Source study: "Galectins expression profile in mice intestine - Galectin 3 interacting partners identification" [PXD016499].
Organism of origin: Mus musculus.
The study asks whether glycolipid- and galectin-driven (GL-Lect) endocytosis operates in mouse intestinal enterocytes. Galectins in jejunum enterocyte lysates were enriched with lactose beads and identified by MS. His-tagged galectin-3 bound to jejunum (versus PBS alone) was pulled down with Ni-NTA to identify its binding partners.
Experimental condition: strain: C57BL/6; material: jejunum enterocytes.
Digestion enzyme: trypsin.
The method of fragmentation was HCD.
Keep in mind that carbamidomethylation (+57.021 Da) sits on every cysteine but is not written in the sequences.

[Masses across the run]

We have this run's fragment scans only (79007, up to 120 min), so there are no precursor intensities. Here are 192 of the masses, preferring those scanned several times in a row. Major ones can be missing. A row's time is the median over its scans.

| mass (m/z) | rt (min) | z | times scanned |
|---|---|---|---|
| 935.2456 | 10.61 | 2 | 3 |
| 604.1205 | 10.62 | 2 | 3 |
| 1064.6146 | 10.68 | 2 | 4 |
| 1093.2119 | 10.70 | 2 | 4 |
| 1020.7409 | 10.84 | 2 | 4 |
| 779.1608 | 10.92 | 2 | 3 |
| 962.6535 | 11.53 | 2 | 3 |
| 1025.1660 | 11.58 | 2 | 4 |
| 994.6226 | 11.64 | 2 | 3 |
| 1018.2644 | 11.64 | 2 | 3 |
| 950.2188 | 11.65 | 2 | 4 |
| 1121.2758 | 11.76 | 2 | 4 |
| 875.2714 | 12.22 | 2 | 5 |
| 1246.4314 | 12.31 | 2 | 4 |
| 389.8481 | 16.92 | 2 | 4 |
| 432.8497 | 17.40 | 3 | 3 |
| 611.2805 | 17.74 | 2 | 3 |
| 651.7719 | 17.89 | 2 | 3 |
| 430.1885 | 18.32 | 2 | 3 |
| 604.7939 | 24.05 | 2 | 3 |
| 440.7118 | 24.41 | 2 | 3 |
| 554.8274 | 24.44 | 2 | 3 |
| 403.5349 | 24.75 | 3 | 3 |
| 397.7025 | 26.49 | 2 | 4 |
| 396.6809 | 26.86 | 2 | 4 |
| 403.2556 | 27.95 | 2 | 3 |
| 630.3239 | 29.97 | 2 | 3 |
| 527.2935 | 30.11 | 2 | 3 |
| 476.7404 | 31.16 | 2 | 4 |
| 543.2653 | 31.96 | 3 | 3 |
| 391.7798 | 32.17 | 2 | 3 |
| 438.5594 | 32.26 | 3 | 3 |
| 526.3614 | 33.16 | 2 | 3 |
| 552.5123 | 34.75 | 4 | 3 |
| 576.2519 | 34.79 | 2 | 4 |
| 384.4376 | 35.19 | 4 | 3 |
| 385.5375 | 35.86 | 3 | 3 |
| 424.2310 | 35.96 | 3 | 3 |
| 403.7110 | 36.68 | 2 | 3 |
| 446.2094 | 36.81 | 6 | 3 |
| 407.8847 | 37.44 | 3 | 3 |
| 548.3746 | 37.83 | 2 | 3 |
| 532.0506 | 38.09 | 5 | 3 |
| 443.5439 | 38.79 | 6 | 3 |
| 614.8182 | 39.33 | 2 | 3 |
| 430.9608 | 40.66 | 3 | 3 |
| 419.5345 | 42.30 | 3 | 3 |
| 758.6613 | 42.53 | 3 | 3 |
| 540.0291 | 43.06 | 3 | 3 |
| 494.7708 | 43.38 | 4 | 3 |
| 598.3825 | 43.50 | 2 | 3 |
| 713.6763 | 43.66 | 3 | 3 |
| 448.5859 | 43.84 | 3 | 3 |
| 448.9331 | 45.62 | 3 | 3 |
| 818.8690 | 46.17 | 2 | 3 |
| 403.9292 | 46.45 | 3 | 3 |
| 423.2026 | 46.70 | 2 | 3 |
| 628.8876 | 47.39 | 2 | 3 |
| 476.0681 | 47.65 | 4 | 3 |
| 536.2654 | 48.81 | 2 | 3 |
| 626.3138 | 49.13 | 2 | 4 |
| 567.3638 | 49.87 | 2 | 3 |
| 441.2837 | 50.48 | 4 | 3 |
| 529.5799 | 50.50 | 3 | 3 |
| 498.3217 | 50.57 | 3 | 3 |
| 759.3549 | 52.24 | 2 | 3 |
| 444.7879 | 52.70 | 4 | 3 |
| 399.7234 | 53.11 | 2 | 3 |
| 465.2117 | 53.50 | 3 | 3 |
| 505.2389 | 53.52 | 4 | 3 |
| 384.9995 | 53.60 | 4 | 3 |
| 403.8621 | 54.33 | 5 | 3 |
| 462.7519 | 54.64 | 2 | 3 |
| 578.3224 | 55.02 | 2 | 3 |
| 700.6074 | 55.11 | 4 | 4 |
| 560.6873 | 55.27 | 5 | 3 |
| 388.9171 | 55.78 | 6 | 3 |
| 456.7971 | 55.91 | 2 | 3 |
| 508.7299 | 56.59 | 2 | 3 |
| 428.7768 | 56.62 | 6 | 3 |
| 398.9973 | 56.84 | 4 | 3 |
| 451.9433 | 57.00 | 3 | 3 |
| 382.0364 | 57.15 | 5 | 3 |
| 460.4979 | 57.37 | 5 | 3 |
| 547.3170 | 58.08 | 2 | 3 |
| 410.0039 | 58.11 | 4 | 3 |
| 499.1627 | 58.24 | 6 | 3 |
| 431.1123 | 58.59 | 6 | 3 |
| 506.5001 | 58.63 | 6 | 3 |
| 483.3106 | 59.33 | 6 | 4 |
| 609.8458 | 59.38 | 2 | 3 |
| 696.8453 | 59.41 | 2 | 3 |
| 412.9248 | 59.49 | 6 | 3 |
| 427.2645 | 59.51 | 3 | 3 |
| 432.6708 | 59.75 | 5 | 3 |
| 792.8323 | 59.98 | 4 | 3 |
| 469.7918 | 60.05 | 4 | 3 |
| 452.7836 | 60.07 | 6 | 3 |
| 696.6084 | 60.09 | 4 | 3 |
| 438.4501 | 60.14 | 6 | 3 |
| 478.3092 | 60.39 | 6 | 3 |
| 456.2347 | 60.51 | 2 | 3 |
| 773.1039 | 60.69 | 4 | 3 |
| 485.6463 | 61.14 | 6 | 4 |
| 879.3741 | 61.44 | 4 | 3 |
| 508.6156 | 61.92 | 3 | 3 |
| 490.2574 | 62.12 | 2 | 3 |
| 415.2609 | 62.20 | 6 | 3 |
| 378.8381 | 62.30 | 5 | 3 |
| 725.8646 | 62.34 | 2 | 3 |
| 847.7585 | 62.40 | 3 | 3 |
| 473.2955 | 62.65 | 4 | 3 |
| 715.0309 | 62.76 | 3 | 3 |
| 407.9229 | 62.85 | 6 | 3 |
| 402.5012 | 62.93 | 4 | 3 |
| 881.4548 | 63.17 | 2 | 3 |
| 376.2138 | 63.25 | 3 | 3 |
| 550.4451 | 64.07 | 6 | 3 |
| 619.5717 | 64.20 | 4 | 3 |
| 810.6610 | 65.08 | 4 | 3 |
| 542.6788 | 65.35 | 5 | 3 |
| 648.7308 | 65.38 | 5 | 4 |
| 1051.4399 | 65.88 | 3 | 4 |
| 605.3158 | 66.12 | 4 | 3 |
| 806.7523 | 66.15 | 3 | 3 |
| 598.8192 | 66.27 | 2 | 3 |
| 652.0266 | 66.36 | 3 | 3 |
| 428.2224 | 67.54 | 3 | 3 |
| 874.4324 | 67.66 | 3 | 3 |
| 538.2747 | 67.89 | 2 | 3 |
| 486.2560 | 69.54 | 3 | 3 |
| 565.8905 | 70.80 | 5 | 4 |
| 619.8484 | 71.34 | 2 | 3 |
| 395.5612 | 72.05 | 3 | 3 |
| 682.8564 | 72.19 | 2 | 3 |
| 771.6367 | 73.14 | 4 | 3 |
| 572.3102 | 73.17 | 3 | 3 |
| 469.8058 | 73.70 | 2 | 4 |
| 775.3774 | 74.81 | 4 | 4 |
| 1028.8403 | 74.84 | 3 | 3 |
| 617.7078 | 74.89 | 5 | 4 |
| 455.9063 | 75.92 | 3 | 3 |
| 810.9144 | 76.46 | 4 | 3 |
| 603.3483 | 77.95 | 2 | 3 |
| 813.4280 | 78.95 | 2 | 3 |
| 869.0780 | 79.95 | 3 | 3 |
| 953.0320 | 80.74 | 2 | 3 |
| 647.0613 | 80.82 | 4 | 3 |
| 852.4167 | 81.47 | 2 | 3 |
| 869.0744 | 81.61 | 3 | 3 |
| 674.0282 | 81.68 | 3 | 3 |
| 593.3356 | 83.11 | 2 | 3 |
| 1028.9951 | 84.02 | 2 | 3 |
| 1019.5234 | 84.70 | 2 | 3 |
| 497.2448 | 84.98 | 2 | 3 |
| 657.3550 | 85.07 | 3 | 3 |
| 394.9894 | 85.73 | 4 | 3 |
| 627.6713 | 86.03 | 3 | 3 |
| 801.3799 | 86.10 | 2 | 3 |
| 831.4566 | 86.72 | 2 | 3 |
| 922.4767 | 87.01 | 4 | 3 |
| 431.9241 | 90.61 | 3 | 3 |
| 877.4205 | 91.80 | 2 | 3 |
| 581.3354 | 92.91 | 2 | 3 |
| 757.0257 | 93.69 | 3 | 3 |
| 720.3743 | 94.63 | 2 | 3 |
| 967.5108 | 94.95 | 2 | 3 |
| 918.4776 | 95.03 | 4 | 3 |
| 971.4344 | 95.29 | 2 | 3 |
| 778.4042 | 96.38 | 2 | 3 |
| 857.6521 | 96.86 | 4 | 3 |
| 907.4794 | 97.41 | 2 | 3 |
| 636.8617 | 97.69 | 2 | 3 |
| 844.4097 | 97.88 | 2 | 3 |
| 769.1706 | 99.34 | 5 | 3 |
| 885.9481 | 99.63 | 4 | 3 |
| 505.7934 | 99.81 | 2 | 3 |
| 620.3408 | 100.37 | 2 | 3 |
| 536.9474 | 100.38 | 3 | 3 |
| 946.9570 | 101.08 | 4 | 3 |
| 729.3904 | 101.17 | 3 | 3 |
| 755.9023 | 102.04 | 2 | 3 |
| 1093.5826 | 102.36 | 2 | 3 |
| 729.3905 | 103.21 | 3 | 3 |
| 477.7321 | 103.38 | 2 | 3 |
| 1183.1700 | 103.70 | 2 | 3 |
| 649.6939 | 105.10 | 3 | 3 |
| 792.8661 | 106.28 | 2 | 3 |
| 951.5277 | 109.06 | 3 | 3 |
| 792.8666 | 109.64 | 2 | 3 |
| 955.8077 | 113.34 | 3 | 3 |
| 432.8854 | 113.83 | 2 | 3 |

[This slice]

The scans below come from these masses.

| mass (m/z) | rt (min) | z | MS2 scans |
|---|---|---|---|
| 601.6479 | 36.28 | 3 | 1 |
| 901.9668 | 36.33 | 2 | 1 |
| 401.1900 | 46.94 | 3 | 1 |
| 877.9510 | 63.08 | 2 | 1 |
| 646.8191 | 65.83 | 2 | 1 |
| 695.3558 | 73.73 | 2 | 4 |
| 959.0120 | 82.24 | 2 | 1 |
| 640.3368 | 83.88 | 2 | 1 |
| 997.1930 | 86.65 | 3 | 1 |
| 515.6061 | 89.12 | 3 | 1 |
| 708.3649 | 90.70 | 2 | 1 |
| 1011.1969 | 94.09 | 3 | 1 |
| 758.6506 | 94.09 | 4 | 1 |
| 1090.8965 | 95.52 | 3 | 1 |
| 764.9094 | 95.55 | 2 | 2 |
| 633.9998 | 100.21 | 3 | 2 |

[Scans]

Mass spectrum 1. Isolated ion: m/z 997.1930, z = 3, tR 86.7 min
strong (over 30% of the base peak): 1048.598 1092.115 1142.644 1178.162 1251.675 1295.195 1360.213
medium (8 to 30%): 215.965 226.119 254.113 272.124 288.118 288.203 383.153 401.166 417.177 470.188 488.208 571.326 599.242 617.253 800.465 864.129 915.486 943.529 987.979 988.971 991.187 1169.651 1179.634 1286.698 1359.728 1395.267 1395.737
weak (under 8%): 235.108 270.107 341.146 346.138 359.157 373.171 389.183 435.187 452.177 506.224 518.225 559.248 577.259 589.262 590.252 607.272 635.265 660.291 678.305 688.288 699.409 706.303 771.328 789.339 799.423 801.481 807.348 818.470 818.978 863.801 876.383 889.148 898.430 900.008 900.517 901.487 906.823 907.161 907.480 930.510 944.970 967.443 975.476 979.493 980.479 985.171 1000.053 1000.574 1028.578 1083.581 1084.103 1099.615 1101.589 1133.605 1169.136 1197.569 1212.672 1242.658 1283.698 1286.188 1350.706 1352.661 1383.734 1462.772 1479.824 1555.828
Call: EAAESFATSPLSYRPVAIALDTKGPEIR, probability 0.99
Ion assignments:
* 235.11 = internal SF
* 254.11 = b3-H2O
* 270.11 = internal AES-H2O
* 272.12 = b3
* 288.12 = internal AES
* 288.20 = y2
* 359.16 = internal AAES
* 373.17 = a4
* 383.15 = b4-H2O
* 401.17 = b4
* 435.19 = internal AESF
* 470.19 = b5-H2O
* 488.21 = b5
* 571.33 = y5
* 607.27 = a6
* 617.25 = b6-H2O
* 635.27 = b6
* 678.31 = a7
* 688.29 = b7-H2O
* 699.41 = y6
* 706.30 = b7
* 789.34 = b8-H2O
* 800.47 = y7
* 807.35 = b8
* 818.47 = y15²⁺
* 818.98 = y15²⁺+i
* 876.38 = b9-H2O
* 900.01 = y16²⁺
* 906.82 = y25³⁺
* 907.16 = y25³⁺+i
* 915.49 = y8
* 943.53 = y17²⁺
* 991.19 = p-H2O³⁺
* 1000.05 = y18²⁺
* 1028.58 = y9
* 1048.60 = y19²⁺
* 1083.58 = y20-NH3²⁺
* 1092.12 = y20²⁺
* 1099.62 = y10
* 1142.64 = y21²⁺
* 1169.14 = y22-H2O²⁺
* 1169.65 = y22-NH3²⁺
* 1178.16 = y22²⁺
* 1212.67 = y11
* 1251.68 = y23²⁺
* 1286.19 = y24-H2O²⁺
* 1286.70 = y24-NH3²⁺
* 1295.20 = y24²⁺
* 1350.71 = y25-H2O²⁺
* 1359.73 = y25²⁺
* 1395.27 = y26²⁺
* 1479.82 = y14

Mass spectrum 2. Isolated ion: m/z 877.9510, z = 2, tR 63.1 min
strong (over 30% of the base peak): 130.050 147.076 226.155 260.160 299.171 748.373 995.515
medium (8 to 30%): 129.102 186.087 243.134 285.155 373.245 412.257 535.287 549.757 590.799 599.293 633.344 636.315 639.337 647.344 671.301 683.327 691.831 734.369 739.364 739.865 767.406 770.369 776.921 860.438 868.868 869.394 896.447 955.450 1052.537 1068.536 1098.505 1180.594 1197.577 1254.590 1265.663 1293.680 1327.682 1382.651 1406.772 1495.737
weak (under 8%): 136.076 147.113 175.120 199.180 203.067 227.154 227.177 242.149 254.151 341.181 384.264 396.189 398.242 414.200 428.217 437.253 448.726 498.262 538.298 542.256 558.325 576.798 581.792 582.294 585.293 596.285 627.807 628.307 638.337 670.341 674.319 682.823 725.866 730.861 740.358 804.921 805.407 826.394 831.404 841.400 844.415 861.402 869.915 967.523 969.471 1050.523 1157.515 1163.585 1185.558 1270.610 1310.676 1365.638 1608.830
Call: SDPKPGGTTQEVGQLLQ, probability 0.99
Ion assignments:
* 130.05 = y1-NH3
* 147.08 = y1
* 186.09 = internal GQ
* 199.18 = internal LL-CO
* 203.07 = b2
* 226.16 = internal PK
* 227.18 = internal LL
* 242.15 = y2-H2O
* 243.13 = y2-NH3
* 260.16 = y2
* 285.16 = internal VGQ
* 299.17 = internal GQL
* 341.18 = internal DPK
* 373.25 = y3
* 398.24 = internal VGQL
* 412.26 = internal GQLL
* 414.20 = internal QEVG
* 428.22 = b4
* 437.25 = internal PKPGG
* 538.30 = internal PKPGGT
* 542.26 = internal PGGTTQ
* 549.76 = b11²⁺
* 558.33 = y5
* 582.29 = b6
* 599.29 = b12²⁺
* 627.81 = b13²⁺
* 628.31 = b13²⁺+i
* 682.82 = b14-H2O²⁺
* 683.33 = b14-NH3²⁺
* 691.83 = b14²⁺
* 739.36 = b15-H2O²⁺
* 739.87 = b15-NH3²⁺
* 740.36 = b8
* 748.37 = b15²⁺
* 776.92 = y15²⁺
* 804.92 = b16²⁺
* 841.40 = b9
* 969.47 = b10
* 1098.51 = b11
* 1197.58 = b12
* 1254.59 = b13
* 1310.68 = y13-NH3
* 1327.68 = y13
* 1365.64 = b14-NH3
* 1382.65 = b14
* 1495.74 = b15
* 1608.83 = b16

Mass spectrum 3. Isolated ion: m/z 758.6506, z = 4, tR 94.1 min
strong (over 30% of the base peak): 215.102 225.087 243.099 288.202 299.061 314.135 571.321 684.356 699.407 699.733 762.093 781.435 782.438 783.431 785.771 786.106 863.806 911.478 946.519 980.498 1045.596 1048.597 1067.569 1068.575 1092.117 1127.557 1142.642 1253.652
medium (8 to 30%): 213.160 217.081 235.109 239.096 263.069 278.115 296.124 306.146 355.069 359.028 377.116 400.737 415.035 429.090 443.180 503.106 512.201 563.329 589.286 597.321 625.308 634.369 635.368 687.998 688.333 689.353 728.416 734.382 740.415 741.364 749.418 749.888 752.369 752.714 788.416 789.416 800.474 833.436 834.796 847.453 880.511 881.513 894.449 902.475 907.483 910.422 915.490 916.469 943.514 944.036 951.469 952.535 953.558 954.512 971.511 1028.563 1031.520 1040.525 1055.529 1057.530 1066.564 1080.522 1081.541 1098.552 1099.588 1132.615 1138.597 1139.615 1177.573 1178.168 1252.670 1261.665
Compared with scan 1, this peptide measures about 42.02 Da heavier. Shared peaks include that scan's y7, y8, y9, y17²⁺, y19²⁺, y20²⁺, y21²⁺ and y22²⁺. Shifted by that mass: that scan's b3 to 314.14, b4 to 443.18.
Call: [Acetyl]-EAAESFATSPLSYRPVAIALDTKGPEIR, probability 0.80; alternatively none of these, probability 0.20
Ion assignments:
* 215.10 = a2
* 225.09 = b2-H2O
* 243.10 = b2
* 288.20 = y2
* 296.12 = b3-H2O
* 306.15 = internal SFA
* 314.14 = b3
* 400.74 = y7²⁺
* 443.18 = b4
* 512.20 = b5-H2O
* 571.32 = y5
* 699.41 = y6
* 728.42 = y20³⁺
* 762.09 = y21³⁺
* 782.44 = y7-H2O
* 783.43 = y7-NH3
* 785.77 = y22³⁺
* 786.11 = y22³⁺+i
* 800.47 = y7
* 834.80 = y23³⁺
* 863.81 = y24³⁺
* 915.49 = y8
* 943.51 = y17²⁺
* 1028.56 = y9
* 1048.60 = y19²⁺
* 1092.12 = y20²⁺
* 1142.64 = y21²⁺
* 1178.17 = y22²⁺

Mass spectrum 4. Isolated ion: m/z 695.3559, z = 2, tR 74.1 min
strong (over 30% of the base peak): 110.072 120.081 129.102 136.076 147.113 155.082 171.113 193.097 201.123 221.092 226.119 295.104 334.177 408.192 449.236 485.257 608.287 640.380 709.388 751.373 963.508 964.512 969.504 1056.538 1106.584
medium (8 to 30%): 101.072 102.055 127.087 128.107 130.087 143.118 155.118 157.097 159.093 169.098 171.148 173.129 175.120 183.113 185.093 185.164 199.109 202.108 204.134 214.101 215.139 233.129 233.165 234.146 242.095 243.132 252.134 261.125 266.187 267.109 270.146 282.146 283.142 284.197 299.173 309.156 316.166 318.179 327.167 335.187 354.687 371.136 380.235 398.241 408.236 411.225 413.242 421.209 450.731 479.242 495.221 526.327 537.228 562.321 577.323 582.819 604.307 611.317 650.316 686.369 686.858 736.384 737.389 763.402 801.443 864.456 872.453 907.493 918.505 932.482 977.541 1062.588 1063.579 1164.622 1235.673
Call: GYISPYFINTSK, probability 0.99
Ion assignments:
* 120.08 = imm. F
* 129.10 = y1-H2O
* 130.09 = y1-NH3
* 136.08 = imm. Y
* 147.11 = y1
* 193.10 = a2
* 221.09 = b2
* 234.15 = y2
* 316.17 = b3-H2O
* 334.18 = b3
* 408.19 = internal PYF
* 421.21 = b4
* 449.24 = y4
* 485.26 = y8²⁺
* 562.32 = y5
* 709.39 = y6
* 872.45 = y7
* 969.50 = y8
* 1056.54 = y9

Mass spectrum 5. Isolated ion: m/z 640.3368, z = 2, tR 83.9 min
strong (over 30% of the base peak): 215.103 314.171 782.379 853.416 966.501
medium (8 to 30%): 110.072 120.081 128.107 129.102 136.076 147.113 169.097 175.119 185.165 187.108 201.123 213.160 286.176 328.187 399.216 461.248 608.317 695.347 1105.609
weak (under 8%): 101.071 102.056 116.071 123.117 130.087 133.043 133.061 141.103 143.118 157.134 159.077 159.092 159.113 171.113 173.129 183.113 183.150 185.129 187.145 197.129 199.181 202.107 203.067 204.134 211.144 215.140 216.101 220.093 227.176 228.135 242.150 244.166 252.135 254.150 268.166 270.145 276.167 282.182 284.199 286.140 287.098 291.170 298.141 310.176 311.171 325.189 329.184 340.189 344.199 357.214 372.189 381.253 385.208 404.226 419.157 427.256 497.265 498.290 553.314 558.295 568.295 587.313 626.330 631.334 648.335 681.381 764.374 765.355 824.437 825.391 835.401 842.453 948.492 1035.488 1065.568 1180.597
Call: VDVIASSFGQTR, probability 0.99
Ion assignments:
* 101.07 = imm. Q
* 120.08 = imm. F
* 157.13 = internal IA-CO
* 159.08 = internal AS
* 175.12 = y1
* 185.13 = internal IA
* 185.17 = internal VI-CO
* 187.11 = a2
* 213.16 = internal VI
* 215.10 = b2
* 276.17 = y2
* 284.20 = internal VIA
* 286.18 = a3
* 314.17 = b3
* 328.19 = internal DVI
* 404.23 = y3
* 427.26 = b4
* 461.25 = y4
* 498.29 = b5
* 608.32 = y5
* 631.33 = p-H2O²⁺
* 695.35 = y6
* 764.37 = y7-H2O
* 765.36 = y7-NH3
* 782.38 = y7
* 835.40 = y8-H2O
* 853.42 = y8
* 948.49 = y9-H2O
* 966.50 = y9
* 1065.57 = y10
* 1180.60 = y11

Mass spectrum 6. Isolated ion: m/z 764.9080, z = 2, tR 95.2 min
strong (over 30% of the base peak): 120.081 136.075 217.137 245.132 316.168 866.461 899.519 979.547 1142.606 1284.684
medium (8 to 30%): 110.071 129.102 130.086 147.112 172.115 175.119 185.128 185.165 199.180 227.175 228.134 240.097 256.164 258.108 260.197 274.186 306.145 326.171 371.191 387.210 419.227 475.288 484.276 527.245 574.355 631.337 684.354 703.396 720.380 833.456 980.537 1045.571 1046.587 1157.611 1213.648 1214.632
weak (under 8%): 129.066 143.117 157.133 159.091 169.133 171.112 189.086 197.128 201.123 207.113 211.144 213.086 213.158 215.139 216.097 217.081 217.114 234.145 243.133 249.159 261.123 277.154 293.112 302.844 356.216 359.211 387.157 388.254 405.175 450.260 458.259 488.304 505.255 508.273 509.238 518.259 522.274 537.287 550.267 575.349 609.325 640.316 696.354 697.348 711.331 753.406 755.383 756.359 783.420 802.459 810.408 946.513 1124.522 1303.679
Call: MLAAYLYEVSQLK, probability 0.99
Ion assignments:
* 129.10 = y1-H2O
* 130.09 = y1-NH3
* 136.08 = imm. Y
* 147.11 = y1
* 157.13 = internal LA-CO
* 185.13 = internal LA
* 216.10 = internal SQ
* 217.14 = a2
* 245.13 = b2
* 249.16 = internal YL-CO
* 256.16 = internal LAA
* 260.20 = y2
* 277.15 = internal YL
* 293.11 = internal YE
* 306.15 = internal AAY
* 316.17 = b3
* 359.21 = a4
* 387.21 = b4
* 388.25 = y3
* 419.23 = internal LAAY
* 458.26 = y4-NH3
* 475.29 = y4
* 522.27 = a5
* 550.27 = b5
* 574.36 = y5
* 703.40 = y6
* 866.46 = y7
* 979.55 = y8
* 1142.61 = y9
* 1213.65 = y10
* 1284.68 = y11
Likely co-fragmented peptide: ILEQFPGGSIDLLK [z=2] - b2 227.18, b3 356.22, b4 484.28, y4 488.30, y9 899.52, y10 1046.59, y12 1303.68

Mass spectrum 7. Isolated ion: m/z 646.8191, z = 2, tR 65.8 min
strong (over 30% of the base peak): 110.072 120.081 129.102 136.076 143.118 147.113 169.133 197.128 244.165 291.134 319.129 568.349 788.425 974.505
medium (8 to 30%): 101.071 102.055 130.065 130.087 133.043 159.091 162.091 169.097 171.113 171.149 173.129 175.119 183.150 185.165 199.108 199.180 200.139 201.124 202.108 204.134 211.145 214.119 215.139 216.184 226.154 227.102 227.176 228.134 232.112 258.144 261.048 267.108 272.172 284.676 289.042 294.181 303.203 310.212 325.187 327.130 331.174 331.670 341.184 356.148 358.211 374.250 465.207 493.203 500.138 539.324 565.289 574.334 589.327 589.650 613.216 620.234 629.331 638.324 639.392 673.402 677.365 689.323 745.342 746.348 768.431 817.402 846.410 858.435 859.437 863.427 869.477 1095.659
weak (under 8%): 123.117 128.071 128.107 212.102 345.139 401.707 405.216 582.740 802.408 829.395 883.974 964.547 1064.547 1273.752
Call: [Delta:H(2)C(2)]-YEWDVAEARK, probability 0.70; alternatively none of these, probability 0.30
Ion assignments:
* 102.06 = imm. E
* 129.10 = y1-H2O
* 130.09 = y1-NH3
* 136.08 = imm. Y
* 147.11 = y1
* 159.09 = imm. W
* 162.09 = a1
* 291.13 = a2
* 319.13 = b2
* 374.25 = y3
* 574.33 = y5
* 620.23 = b4
* 673.40 = y6
* 788.43 = y7
* 974.51 = y8

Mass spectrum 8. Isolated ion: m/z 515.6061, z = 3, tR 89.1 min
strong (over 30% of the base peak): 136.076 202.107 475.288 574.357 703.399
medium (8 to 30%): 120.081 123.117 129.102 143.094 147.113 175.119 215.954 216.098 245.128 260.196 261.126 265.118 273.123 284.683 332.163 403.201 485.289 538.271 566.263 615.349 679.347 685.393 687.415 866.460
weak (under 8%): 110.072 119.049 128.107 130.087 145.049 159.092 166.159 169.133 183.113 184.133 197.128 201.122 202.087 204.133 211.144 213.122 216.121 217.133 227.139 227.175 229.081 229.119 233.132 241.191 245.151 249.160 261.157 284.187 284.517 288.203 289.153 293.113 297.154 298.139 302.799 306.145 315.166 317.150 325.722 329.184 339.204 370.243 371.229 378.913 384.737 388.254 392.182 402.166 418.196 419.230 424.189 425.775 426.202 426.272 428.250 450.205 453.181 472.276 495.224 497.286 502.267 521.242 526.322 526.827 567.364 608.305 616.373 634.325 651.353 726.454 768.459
Against scan 6, this peptide measures about 16.00 Da heavier. Recurring here: that scan's y1, y2, y3, y4, y5, y6 and y7. Shifted by that mass: that scan's b2 to 261.13, b3 to 332.16, b4 to 403.20, b5 to 566.26.
Call: M[Oxidation]LAAYLYEVSQLK, probability 0.99
Ion assignments:
* 129.10 = y1-H2O
* 130.09 = y1-NH3
* 136.08 = imm. Y
* 147.11 = y1
* 197.13 = b2-CH4SO
* 201.12 = internal EV-CO
* 216.10 = internal SQ
* 229.12 = internal EV
* 233.13 = a2
* 260.20 = y2
* 261.13 = b2
* 265.12 = internal YE-CO
* 293.11 = internal YE
* 297.15 = internal VSQ-H2O
* 306.15 = internal AAY
* 315.17 = internal VSQ
* 329.18 = internal SQL
* 332.16 = b3
* 339.20 = b4-CH4SO
* 370.24 = y3-H2O
* 371.23 = y3-NH3
* 388.25 = y3
* 392.18 = internal YEV
* 403.20 = b4
* 419.23 = internal LAAY
* 428.25 = internal VSQL
* 475.29 = y4
* 502.27 = b5-CH4SO
* 538.27 = a5
* 566.26 = b5
* 574.36 = y5
* 615.35 = b6-CH4SO
* 634.33 = y11-NH3²⁺
* 651.35 = a6
* 679.35 = b6
* 685.39 = y6-H2O
* 703.40 = y6
* 866.46 = y7

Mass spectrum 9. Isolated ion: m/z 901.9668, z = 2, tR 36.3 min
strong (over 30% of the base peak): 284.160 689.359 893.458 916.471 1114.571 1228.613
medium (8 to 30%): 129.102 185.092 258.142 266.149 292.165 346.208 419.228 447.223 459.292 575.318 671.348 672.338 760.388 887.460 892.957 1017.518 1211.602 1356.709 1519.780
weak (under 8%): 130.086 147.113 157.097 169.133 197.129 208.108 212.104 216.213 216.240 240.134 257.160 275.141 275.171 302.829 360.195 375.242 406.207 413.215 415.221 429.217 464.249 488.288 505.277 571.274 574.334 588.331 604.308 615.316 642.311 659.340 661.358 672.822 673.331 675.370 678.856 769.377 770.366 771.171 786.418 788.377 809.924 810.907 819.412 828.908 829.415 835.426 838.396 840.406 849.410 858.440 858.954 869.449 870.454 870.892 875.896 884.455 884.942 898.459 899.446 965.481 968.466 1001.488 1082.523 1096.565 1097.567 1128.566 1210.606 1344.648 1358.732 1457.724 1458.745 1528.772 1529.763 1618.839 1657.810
Call: SPVYKNPTPGSSELAQK, probability 0.99
Ion assignments:
* 129.10 = y1-H2O
* 130.09 = y1-NH3
* 147.11 = y1
* 157.10 = a2
* 169.13 = internal PV-CO
* 185.09 = b2
* 197.13 = internal PV
* 212.10 = internal NP
* 257.16 = y2-H2O
* 258.14 = y2-NH3
* 266.15 = b3-H2O
* 275.17 = y2
* 284.16 = b3
* 292.17 = internal YK
* 346.21 = y3
* 406.21 = internal YKN
* 419.23 = a4
* 429.22 = b4-H2O
* 447.22 = b4
* 459.29 = y4
* 488.29 = internal PVYK
* 505.28 = internal VYKN
* 571.27 = internal PGSSEL
* 575.32 = b5
* 588.33 = y5
* 671.35 = b6-H2O
* 672.34 = b6-NH3
* 672.82 = b13²⁺
* 675.37 = y6
* 678.86 = y13²⁺
* 689.36 = b6
* 760.39 = y14²⁺
* 786.42 = b7
* 809.92 = y15²⁺
* 819.41 = y8
* 828.91 = b16²⁺
* 829.42 = b16²⁺+i
* 869.45 = b8-H2O
* 887.46 = b8
* 892.96 = p-H2O²⁺
* 893.46 = p-NH3²⁺
* 898.46 = y9-H2O
* 899.45 = y9-NH3
* 916.47 = y9
* 1017.52 = y10
* 1096.57 = y11-H2O
* 1097.57 = y11-H2O+i
* 1114.57 = y11
* 1128.57 = b11
* 1210.61 = y12-H2O
* 1228.61 = y12
* 1344.65 = b13
* 1356.71 = y13
* 1457.72 = b14
* 1519.78 = y14
* 1528.77 = b15
* 1529.76 = b15+i
* 1618.84 = y15

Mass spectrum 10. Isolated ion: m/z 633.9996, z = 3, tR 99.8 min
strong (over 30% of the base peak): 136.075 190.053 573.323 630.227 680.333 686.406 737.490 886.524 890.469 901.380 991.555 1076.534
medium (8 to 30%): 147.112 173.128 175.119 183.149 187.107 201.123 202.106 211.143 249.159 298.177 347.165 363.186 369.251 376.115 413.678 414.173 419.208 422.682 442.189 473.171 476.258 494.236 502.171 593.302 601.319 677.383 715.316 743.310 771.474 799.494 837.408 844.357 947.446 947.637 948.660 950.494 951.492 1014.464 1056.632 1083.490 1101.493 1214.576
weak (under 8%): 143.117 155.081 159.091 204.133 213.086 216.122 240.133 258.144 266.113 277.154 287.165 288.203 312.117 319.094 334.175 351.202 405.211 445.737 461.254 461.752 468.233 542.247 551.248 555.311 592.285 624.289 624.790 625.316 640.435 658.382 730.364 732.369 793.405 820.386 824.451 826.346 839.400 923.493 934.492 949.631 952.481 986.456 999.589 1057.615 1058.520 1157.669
Call: CRSDQ[Ammonia-loss]LTGLSLLPLSEK, probability 0.45; alternatively none of these, probability 0.55
Ion assignments:
* 147.11 = y1
* 258.14 = y2-H2O
* 287.17 = y5²⁺
* 298.18 = internal PLS
* 363.19 = y3
* 413.68 = b7-H2O²⁺
* 414.17 = b7-NH3²⁺
* 422.68 = b7²⁺
* 442.19 = b8-H2O²⁺
* 502.17 = b4-NH3
* 542.25 = b10-H2O²⁺
* 551.25 = b10²⁺
* 555.31 = y5-H2O
* 573.32 = y5
* 630.23 = b5
* 686.41 = y6
* 715.32 = a6
* 743.31 = b6
* 799.49 = y7
* 826.35 = b7-H2O
* 844.36 = b7
* 886.52 = y8
* 901.38 = b8
* 950.49 = p²⁺
* 1014.46 = b9
* 1056.63 = y10
* 1083.49 = b10-H2O
* 1101.49 = b10
* 1157.67 = y11
* 1214.58 = b11

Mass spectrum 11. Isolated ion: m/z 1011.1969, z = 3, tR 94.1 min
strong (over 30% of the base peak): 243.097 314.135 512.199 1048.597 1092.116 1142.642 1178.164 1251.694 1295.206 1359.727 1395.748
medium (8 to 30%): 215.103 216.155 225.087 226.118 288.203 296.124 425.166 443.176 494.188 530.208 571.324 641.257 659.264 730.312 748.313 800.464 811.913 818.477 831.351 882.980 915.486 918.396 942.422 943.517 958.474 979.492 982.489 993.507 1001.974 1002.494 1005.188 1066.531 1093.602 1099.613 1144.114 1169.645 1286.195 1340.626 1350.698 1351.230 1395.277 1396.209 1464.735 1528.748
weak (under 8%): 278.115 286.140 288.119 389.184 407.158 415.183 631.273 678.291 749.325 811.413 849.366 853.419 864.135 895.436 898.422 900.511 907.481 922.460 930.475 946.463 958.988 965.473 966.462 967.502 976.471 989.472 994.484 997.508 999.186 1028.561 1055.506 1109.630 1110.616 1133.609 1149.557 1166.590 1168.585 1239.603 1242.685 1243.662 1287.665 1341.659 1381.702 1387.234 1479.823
Compared with scan 1, the neutral mass is about 42.01 Da heavier. Recurring here: that scan's y17²⁺, y19²⁺, y20²⁺, y21²⁺, y22²⁺, y23²⁺, y24²⁺ and y25²⁺. Shifted by that mass: that scan's b3 to 314.14, b4 to 443.18, b5 to 530.21, b7 to 748.31, b8 to 849.37.
Call: [Acetyl]-EAAESFATSPLSYRPVAIALDTKGPEIR, probability 0.85; alternatively none of these, probability 0.15
Ion assignments:
* 215.10 = a2
* 225.09 = b2-H2O
* 243.10 = b2
* 286.14 = a3
* 288.12 = internal AES
* 288.20 = y2
* 296.12 = b3-H2O
* 314.14 = b3
* 415.18 = a4
* 425.17 = b4-H2O
* 443.18 = b4
* 512.20 = b5-H2O
* 530.21 = b5
* 571.32 = y5
* 659.26 = b6-H2O
* 730.31 = b7-H2O
* 748.31 = b7
* 800.46 = y7
* 818.48 = y15²⁺
* 831.35 = b8-H2O
* 849.37 = b8
* 915.49 = y8
* 918.40 = b9-H2O
* 943.52 = y17²⁺
* 958.47 = b18-NH3²⁺
* 993.51 = b19-H2O²⁺
* 1002.49 = b19²⁺
* 1005.19 = p-H2O³⁺
* 1028.56 = y9
* 1048.60 = y19²⁺
* 1092.12 = y20²⁺
* 1099.61 = y10
* 1133.61 = y21-H2O²⁺
* 1142.64 = y21²⁺
* 1169.65 = y22-NH3²⁺
* 1178.16 = y22²⁺
* 1242.69 = y23-H2O²⁺
* 1251.69 = y23²⁺
* 1286.20 = y24-H2O²⁺
* 1295.21 = y24²⁺
* 1350.70 = y25-H2O²⁺
* 1351.23 = y25-NH3²⁺
* 1359.73 = y25²⁺

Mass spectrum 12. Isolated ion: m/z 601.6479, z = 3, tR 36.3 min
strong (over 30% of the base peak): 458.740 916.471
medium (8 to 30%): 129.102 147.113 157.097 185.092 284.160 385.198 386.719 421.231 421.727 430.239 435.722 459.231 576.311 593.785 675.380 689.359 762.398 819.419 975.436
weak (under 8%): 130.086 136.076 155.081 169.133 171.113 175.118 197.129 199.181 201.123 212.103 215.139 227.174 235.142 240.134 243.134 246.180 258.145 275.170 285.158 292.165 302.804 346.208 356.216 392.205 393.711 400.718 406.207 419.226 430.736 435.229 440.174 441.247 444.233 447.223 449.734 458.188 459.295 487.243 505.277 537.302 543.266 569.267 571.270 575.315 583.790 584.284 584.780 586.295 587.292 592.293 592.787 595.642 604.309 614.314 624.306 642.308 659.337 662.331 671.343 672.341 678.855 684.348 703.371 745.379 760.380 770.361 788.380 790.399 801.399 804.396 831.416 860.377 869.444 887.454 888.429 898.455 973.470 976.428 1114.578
Same neutral mass as scan 9, in a different charge state and at about the same time. Shared peaks include that scan's y1, y2, y3, y4, y8, y9, y11 and y13²⁺.
Call: SPVYKNPTPGSSELAQK, probability 0.99
Ion assignments:
* 129.10 = y1-H2O
* 130.09 = y1-NH3
* 136.08 = imm. Y
* 147.11 = y1
* 155.08 = internal PG
* 157.10 = a2
* 169.13 = internal PV-CO
* 185.09 = b2
* 197.13 = internal PV
* 212.10 = internal NP
* 215.14 = internal EL-CO
* 243.13 = internal EL
* 258.15 = y2-NH3
* 275.17 = y2
* 284.16 = b3
* 292.17 = internal YK
* 346.21 = y3
* 385.20 = b7-NH3²⁺
* 393.71 = b7²⁺
* 406.21 = internal YKN
* 419.23 = a4
* 435.23 = b8-H2O²⁺
* 435.72 = b8-NH3²⁺
* 441.25 = internal KNPT
* 444.23 = b8²⁺
* 447.22 = b4
* 449.73 = y9-H2O²⁺
* 458.19 = internal PGSSE
* 458.74 = y9²⁺
* 459.30 = y4
* 505.28 = internal VYKN
* 571.27 = internal PGSSEL
* 575.32 = b5
* 595.64 = p-H2O³⁺
* 671.34 = b6-H2O
* 672.34 = b6-NH3
* 678.86 = y13²⁺
* 689.36 = b6
* 745.38 = y7-NH3
* 762.40 = y7
* 801.40 = y8-H2O
* 819.42 = y8
* 869.44 = b8-H2O
* 887.45 = b8
* 898.46 = y9-H2O
* 916.47 = y9
* 1114.58 = y11

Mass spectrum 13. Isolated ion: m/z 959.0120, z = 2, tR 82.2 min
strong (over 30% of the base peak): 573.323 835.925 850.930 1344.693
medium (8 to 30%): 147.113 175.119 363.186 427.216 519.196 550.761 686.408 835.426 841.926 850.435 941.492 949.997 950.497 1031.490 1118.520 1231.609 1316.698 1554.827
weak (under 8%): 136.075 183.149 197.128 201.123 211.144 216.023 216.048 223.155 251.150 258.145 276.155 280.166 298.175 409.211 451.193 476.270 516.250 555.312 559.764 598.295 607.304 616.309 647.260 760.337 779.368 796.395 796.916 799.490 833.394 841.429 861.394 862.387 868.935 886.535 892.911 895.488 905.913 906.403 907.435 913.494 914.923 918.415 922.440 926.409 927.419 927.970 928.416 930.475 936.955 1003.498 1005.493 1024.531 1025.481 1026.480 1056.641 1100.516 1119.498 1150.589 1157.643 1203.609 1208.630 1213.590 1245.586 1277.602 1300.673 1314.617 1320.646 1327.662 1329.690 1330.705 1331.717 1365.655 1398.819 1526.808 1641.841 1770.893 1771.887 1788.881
Call: CRSDQLTGLSLLPLSEK, probability 0.99
Ion assignments:
* 147.11 = y1
* 183.15 = internal LP-CO
* 201.12 = internal LS
* 211.14 = internal LP
* 258.15 = y2-H2O
* 276.16 = y2
* 280.17 = internal PLS-H2O
* 298.18 = internal PLS
* 363.19 = y3
* 427.22 = internal PLSE
* 451.19 = b8-NH3²⁺
* 476.27 = y4
* 516.25 = b9²⁺
* 519.20 = b4
* 550.76 = b10-H2O²⁺
* 555.31 = y5-H2O
* 559.76 = b10²⁺
* 573.32 = y5
* 607.30 = b11-H2O²⁺
* 616.31 = b11²⁺
* 647.26 = b5
* 686.41 = y6
* 760.34 = b6
* 799.49 = y7
* 833.39 = a7
* 861.39 = b7
* 886.54 = y8
* 918.42 = b8
* 950.00 = p-H2O²⁺
* 950.50 = p-NH3²⁺
* 1003.50 = a9
* 1031.49 = b9
* 1056.64 = y10
* 1100.52 = b10-H2O
* 1118.52 = b10
* 1203.61 = a11
* 1213.59 = b11-H2O
* 1231.61 = b11
* 1316.70 = a12
* 1327.66 = b12-NH3
* 1344.69 = b12
* 1398.82 = y13
* 1554.83 = b14
* 1641.84 = b15
* 1770.89 = b16
* 1771.89 = b16+i

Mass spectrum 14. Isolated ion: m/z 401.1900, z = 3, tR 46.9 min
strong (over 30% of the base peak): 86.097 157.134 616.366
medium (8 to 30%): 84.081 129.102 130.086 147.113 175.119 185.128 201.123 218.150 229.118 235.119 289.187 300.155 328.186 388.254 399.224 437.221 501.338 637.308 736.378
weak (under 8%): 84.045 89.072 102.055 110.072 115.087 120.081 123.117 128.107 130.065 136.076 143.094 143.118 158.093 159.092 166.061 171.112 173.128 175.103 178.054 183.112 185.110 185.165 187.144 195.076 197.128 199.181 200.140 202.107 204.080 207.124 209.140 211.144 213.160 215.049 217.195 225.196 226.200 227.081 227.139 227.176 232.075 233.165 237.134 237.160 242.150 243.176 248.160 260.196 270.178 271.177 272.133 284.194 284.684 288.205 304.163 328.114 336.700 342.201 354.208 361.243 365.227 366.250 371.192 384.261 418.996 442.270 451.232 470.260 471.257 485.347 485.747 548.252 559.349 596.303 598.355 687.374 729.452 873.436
Call: ACPHVWFER, probability 0.90
Ion assignments:
* 84.05 = imm. E-H2O
* 102.06 = imm. E
* 110.07 = imm. H
* 120.08 = imm. F
* 158.09 = y1-NH3
* 159.09 = imm. W
* 175.12 = y1
* 204.08 = a2
* 232.08 = b2
* 304.16 = y2
* 437.22 = y6²⁺
* 451.23 = y3
* 485.75 = y7²⁺
* 637.31 = y4
* 736.38 = y5
* 873.44 = y6

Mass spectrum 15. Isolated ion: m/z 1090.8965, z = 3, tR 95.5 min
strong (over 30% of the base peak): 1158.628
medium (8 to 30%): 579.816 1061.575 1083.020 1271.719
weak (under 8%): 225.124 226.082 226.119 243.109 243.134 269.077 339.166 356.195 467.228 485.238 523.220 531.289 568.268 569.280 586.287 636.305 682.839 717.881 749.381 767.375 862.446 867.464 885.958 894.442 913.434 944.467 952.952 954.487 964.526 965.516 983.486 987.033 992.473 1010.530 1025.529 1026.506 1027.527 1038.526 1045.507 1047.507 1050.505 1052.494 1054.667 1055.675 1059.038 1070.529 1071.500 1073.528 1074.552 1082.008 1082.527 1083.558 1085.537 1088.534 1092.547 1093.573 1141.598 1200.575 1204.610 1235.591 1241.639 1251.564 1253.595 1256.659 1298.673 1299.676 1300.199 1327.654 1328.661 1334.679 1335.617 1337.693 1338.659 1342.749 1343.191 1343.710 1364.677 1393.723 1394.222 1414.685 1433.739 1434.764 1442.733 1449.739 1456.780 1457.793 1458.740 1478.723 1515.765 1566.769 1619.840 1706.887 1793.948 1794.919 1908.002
Call: ELNQTSSSQLYLLSSYNALPPPHEALLER, probability 0.99
Ion assignments:
* 225.12 = b2-H2O
* 243.11 = internal NQ
* 243.13 = b2
* 339.17 = b3-H2O
* 356.20 = internal LNQ
* 467.23 = b4-H2O
* 485.24 = b4
* 531.29 = y9²⁺
* 568.27 = b5-H2O
* 579.82 = y10²⁺
* 586.29 = b5
* 867.46 = y7
* 964.53 = y8
* 1010.53 = y18²⁺
* 1061.58 = y9
* 1070.53 = b10-H2O
* 1071.50 = b10-NH3
* 1083.56 = y19-NH3²⁺
* 1088.53 = b10
* 1141.60 = y10-NH3
* 1158.63 = y10
* 1251.56 = b11
* 1271.72 = y11
* 1299.68 = y23²⁺
* 1334.68 = y24-NH3²⁺
* 1342.75 = y12
* 1343.19 = y24²⁺
* 1364.68 = b12
* 1393.72 = y25²⁺
* 1394.22 = y25²⁺+i
* 1456.78 = y13
* 1457.79 = y13+i
* 1619.84 = y14
* 1706.89 = y15
* 1793.95 = y16

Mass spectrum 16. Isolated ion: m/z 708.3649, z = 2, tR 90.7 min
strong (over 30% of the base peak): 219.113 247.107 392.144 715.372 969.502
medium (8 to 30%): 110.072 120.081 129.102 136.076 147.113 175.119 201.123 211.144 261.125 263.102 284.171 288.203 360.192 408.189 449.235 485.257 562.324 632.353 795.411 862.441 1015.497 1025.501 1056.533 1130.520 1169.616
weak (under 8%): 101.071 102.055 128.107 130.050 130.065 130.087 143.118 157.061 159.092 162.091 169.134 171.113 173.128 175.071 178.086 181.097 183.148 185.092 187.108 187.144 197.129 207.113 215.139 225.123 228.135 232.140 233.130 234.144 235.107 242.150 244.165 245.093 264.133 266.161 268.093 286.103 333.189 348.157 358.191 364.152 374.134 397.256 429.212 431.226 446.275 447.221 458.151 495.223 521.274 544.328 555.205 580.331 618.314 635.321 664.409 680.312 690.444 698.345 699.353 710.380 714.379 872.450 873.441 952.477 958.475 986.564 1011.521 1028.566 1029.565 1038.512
Compared with scan 4, the neutral mass is about 26.02 Da heavier. Shared peaks include scan 4's y1, y2, y4, y5, y7, y8, y8²⁺ and y9. Moved by the same mass: scan 4's b2 to 247.11, b3 to 360.19, b4 to 447.22.
Call: [Delta:H(2)C(2)]-GYISPYFINTSK, probability 0.85; alternatively none of these, probability 0.15
Ion assignments:
* 120.08 = imm. F
* 129.10 = y1-H2O
* 130.09 = y1-NH3
* 136.08 = imm. Y
* 147.11 = y1
* 173.13 = internal IS-CO
* 185.09 = internal SP
* 201.12 = internal IS
* 219.11 = a2
* 228.14 = internal IN
* 233.13 = internal PY-CO
* 234.14 = y2
* 247.11 = b2
* 261.13 = internal PY
* 348.16 = internal SPY
* 360.19 = b3
* 408.19 = internal PYF
* 429.21 = b4-H2O
* 431.23 = y4-H2O
* 447.22 = b4
* 449.24 = y4
* 485.26 = y8²⁺
* 495.22 = internal SPYF
* 521.27 = internal PYFI
* 562.32 = y5
* 635.32 = internal PYFIN
* 699.35 = p-H2O²⁺
* 872.45 = y7
* 952.48 = y8-NH3
* 969.50 = y8
* 1056.53 = y9
* 1169.62 = y10

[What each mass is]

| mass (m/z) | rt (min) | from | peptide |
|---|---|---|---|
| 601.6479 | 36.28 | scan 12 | SPVYKNPTPGSSELAQK |
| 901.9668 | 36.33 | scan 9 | SPVYKNPTPGSSELAQK |
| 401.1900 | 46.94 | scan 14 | ACPHVWFER |
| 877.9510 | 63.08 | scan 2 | SDPKPGGTTQEVGQLLQ |
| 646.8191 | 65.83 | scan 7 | [Delta:H(2)C(2)]-YEWDVAEARK (uncertain) |
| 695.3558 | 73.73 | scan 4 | GYISPYFINTSK |
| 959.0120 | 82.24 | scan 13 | CRSDQLTGLSLLPLSEK |
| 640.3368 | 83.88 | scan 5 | VDVIASSFGQTR |
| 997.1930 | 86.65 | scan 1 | EAAESFATSPLSYRPVAIALDTKGPEIR |
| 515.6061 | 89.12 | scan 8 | M[Oxidation]LAAYLYEVSQLK |
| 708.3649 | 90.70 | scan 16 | [Delta:H(2)C(2)]-GYISPYFINTSK |
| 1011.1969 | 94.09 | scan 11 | [Acetyl]-EAAESFATSPLSYRPVAIALDTKGPEIR |
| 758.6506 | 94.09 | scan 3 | [Acetyl]-EAAESFATSPLSYRPVAIALDTKGPEIR (uncertain) |
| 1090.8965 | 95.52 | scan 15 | ELNQTSSSQLYLLSSYNALPPPHEALLER |
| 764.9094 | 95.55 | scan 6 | MLAAYLYEVSQLK |
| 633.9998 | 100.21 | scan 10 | CRSDQ[Ammonia-loss]LTGLSLLPLSEK (only a guess) |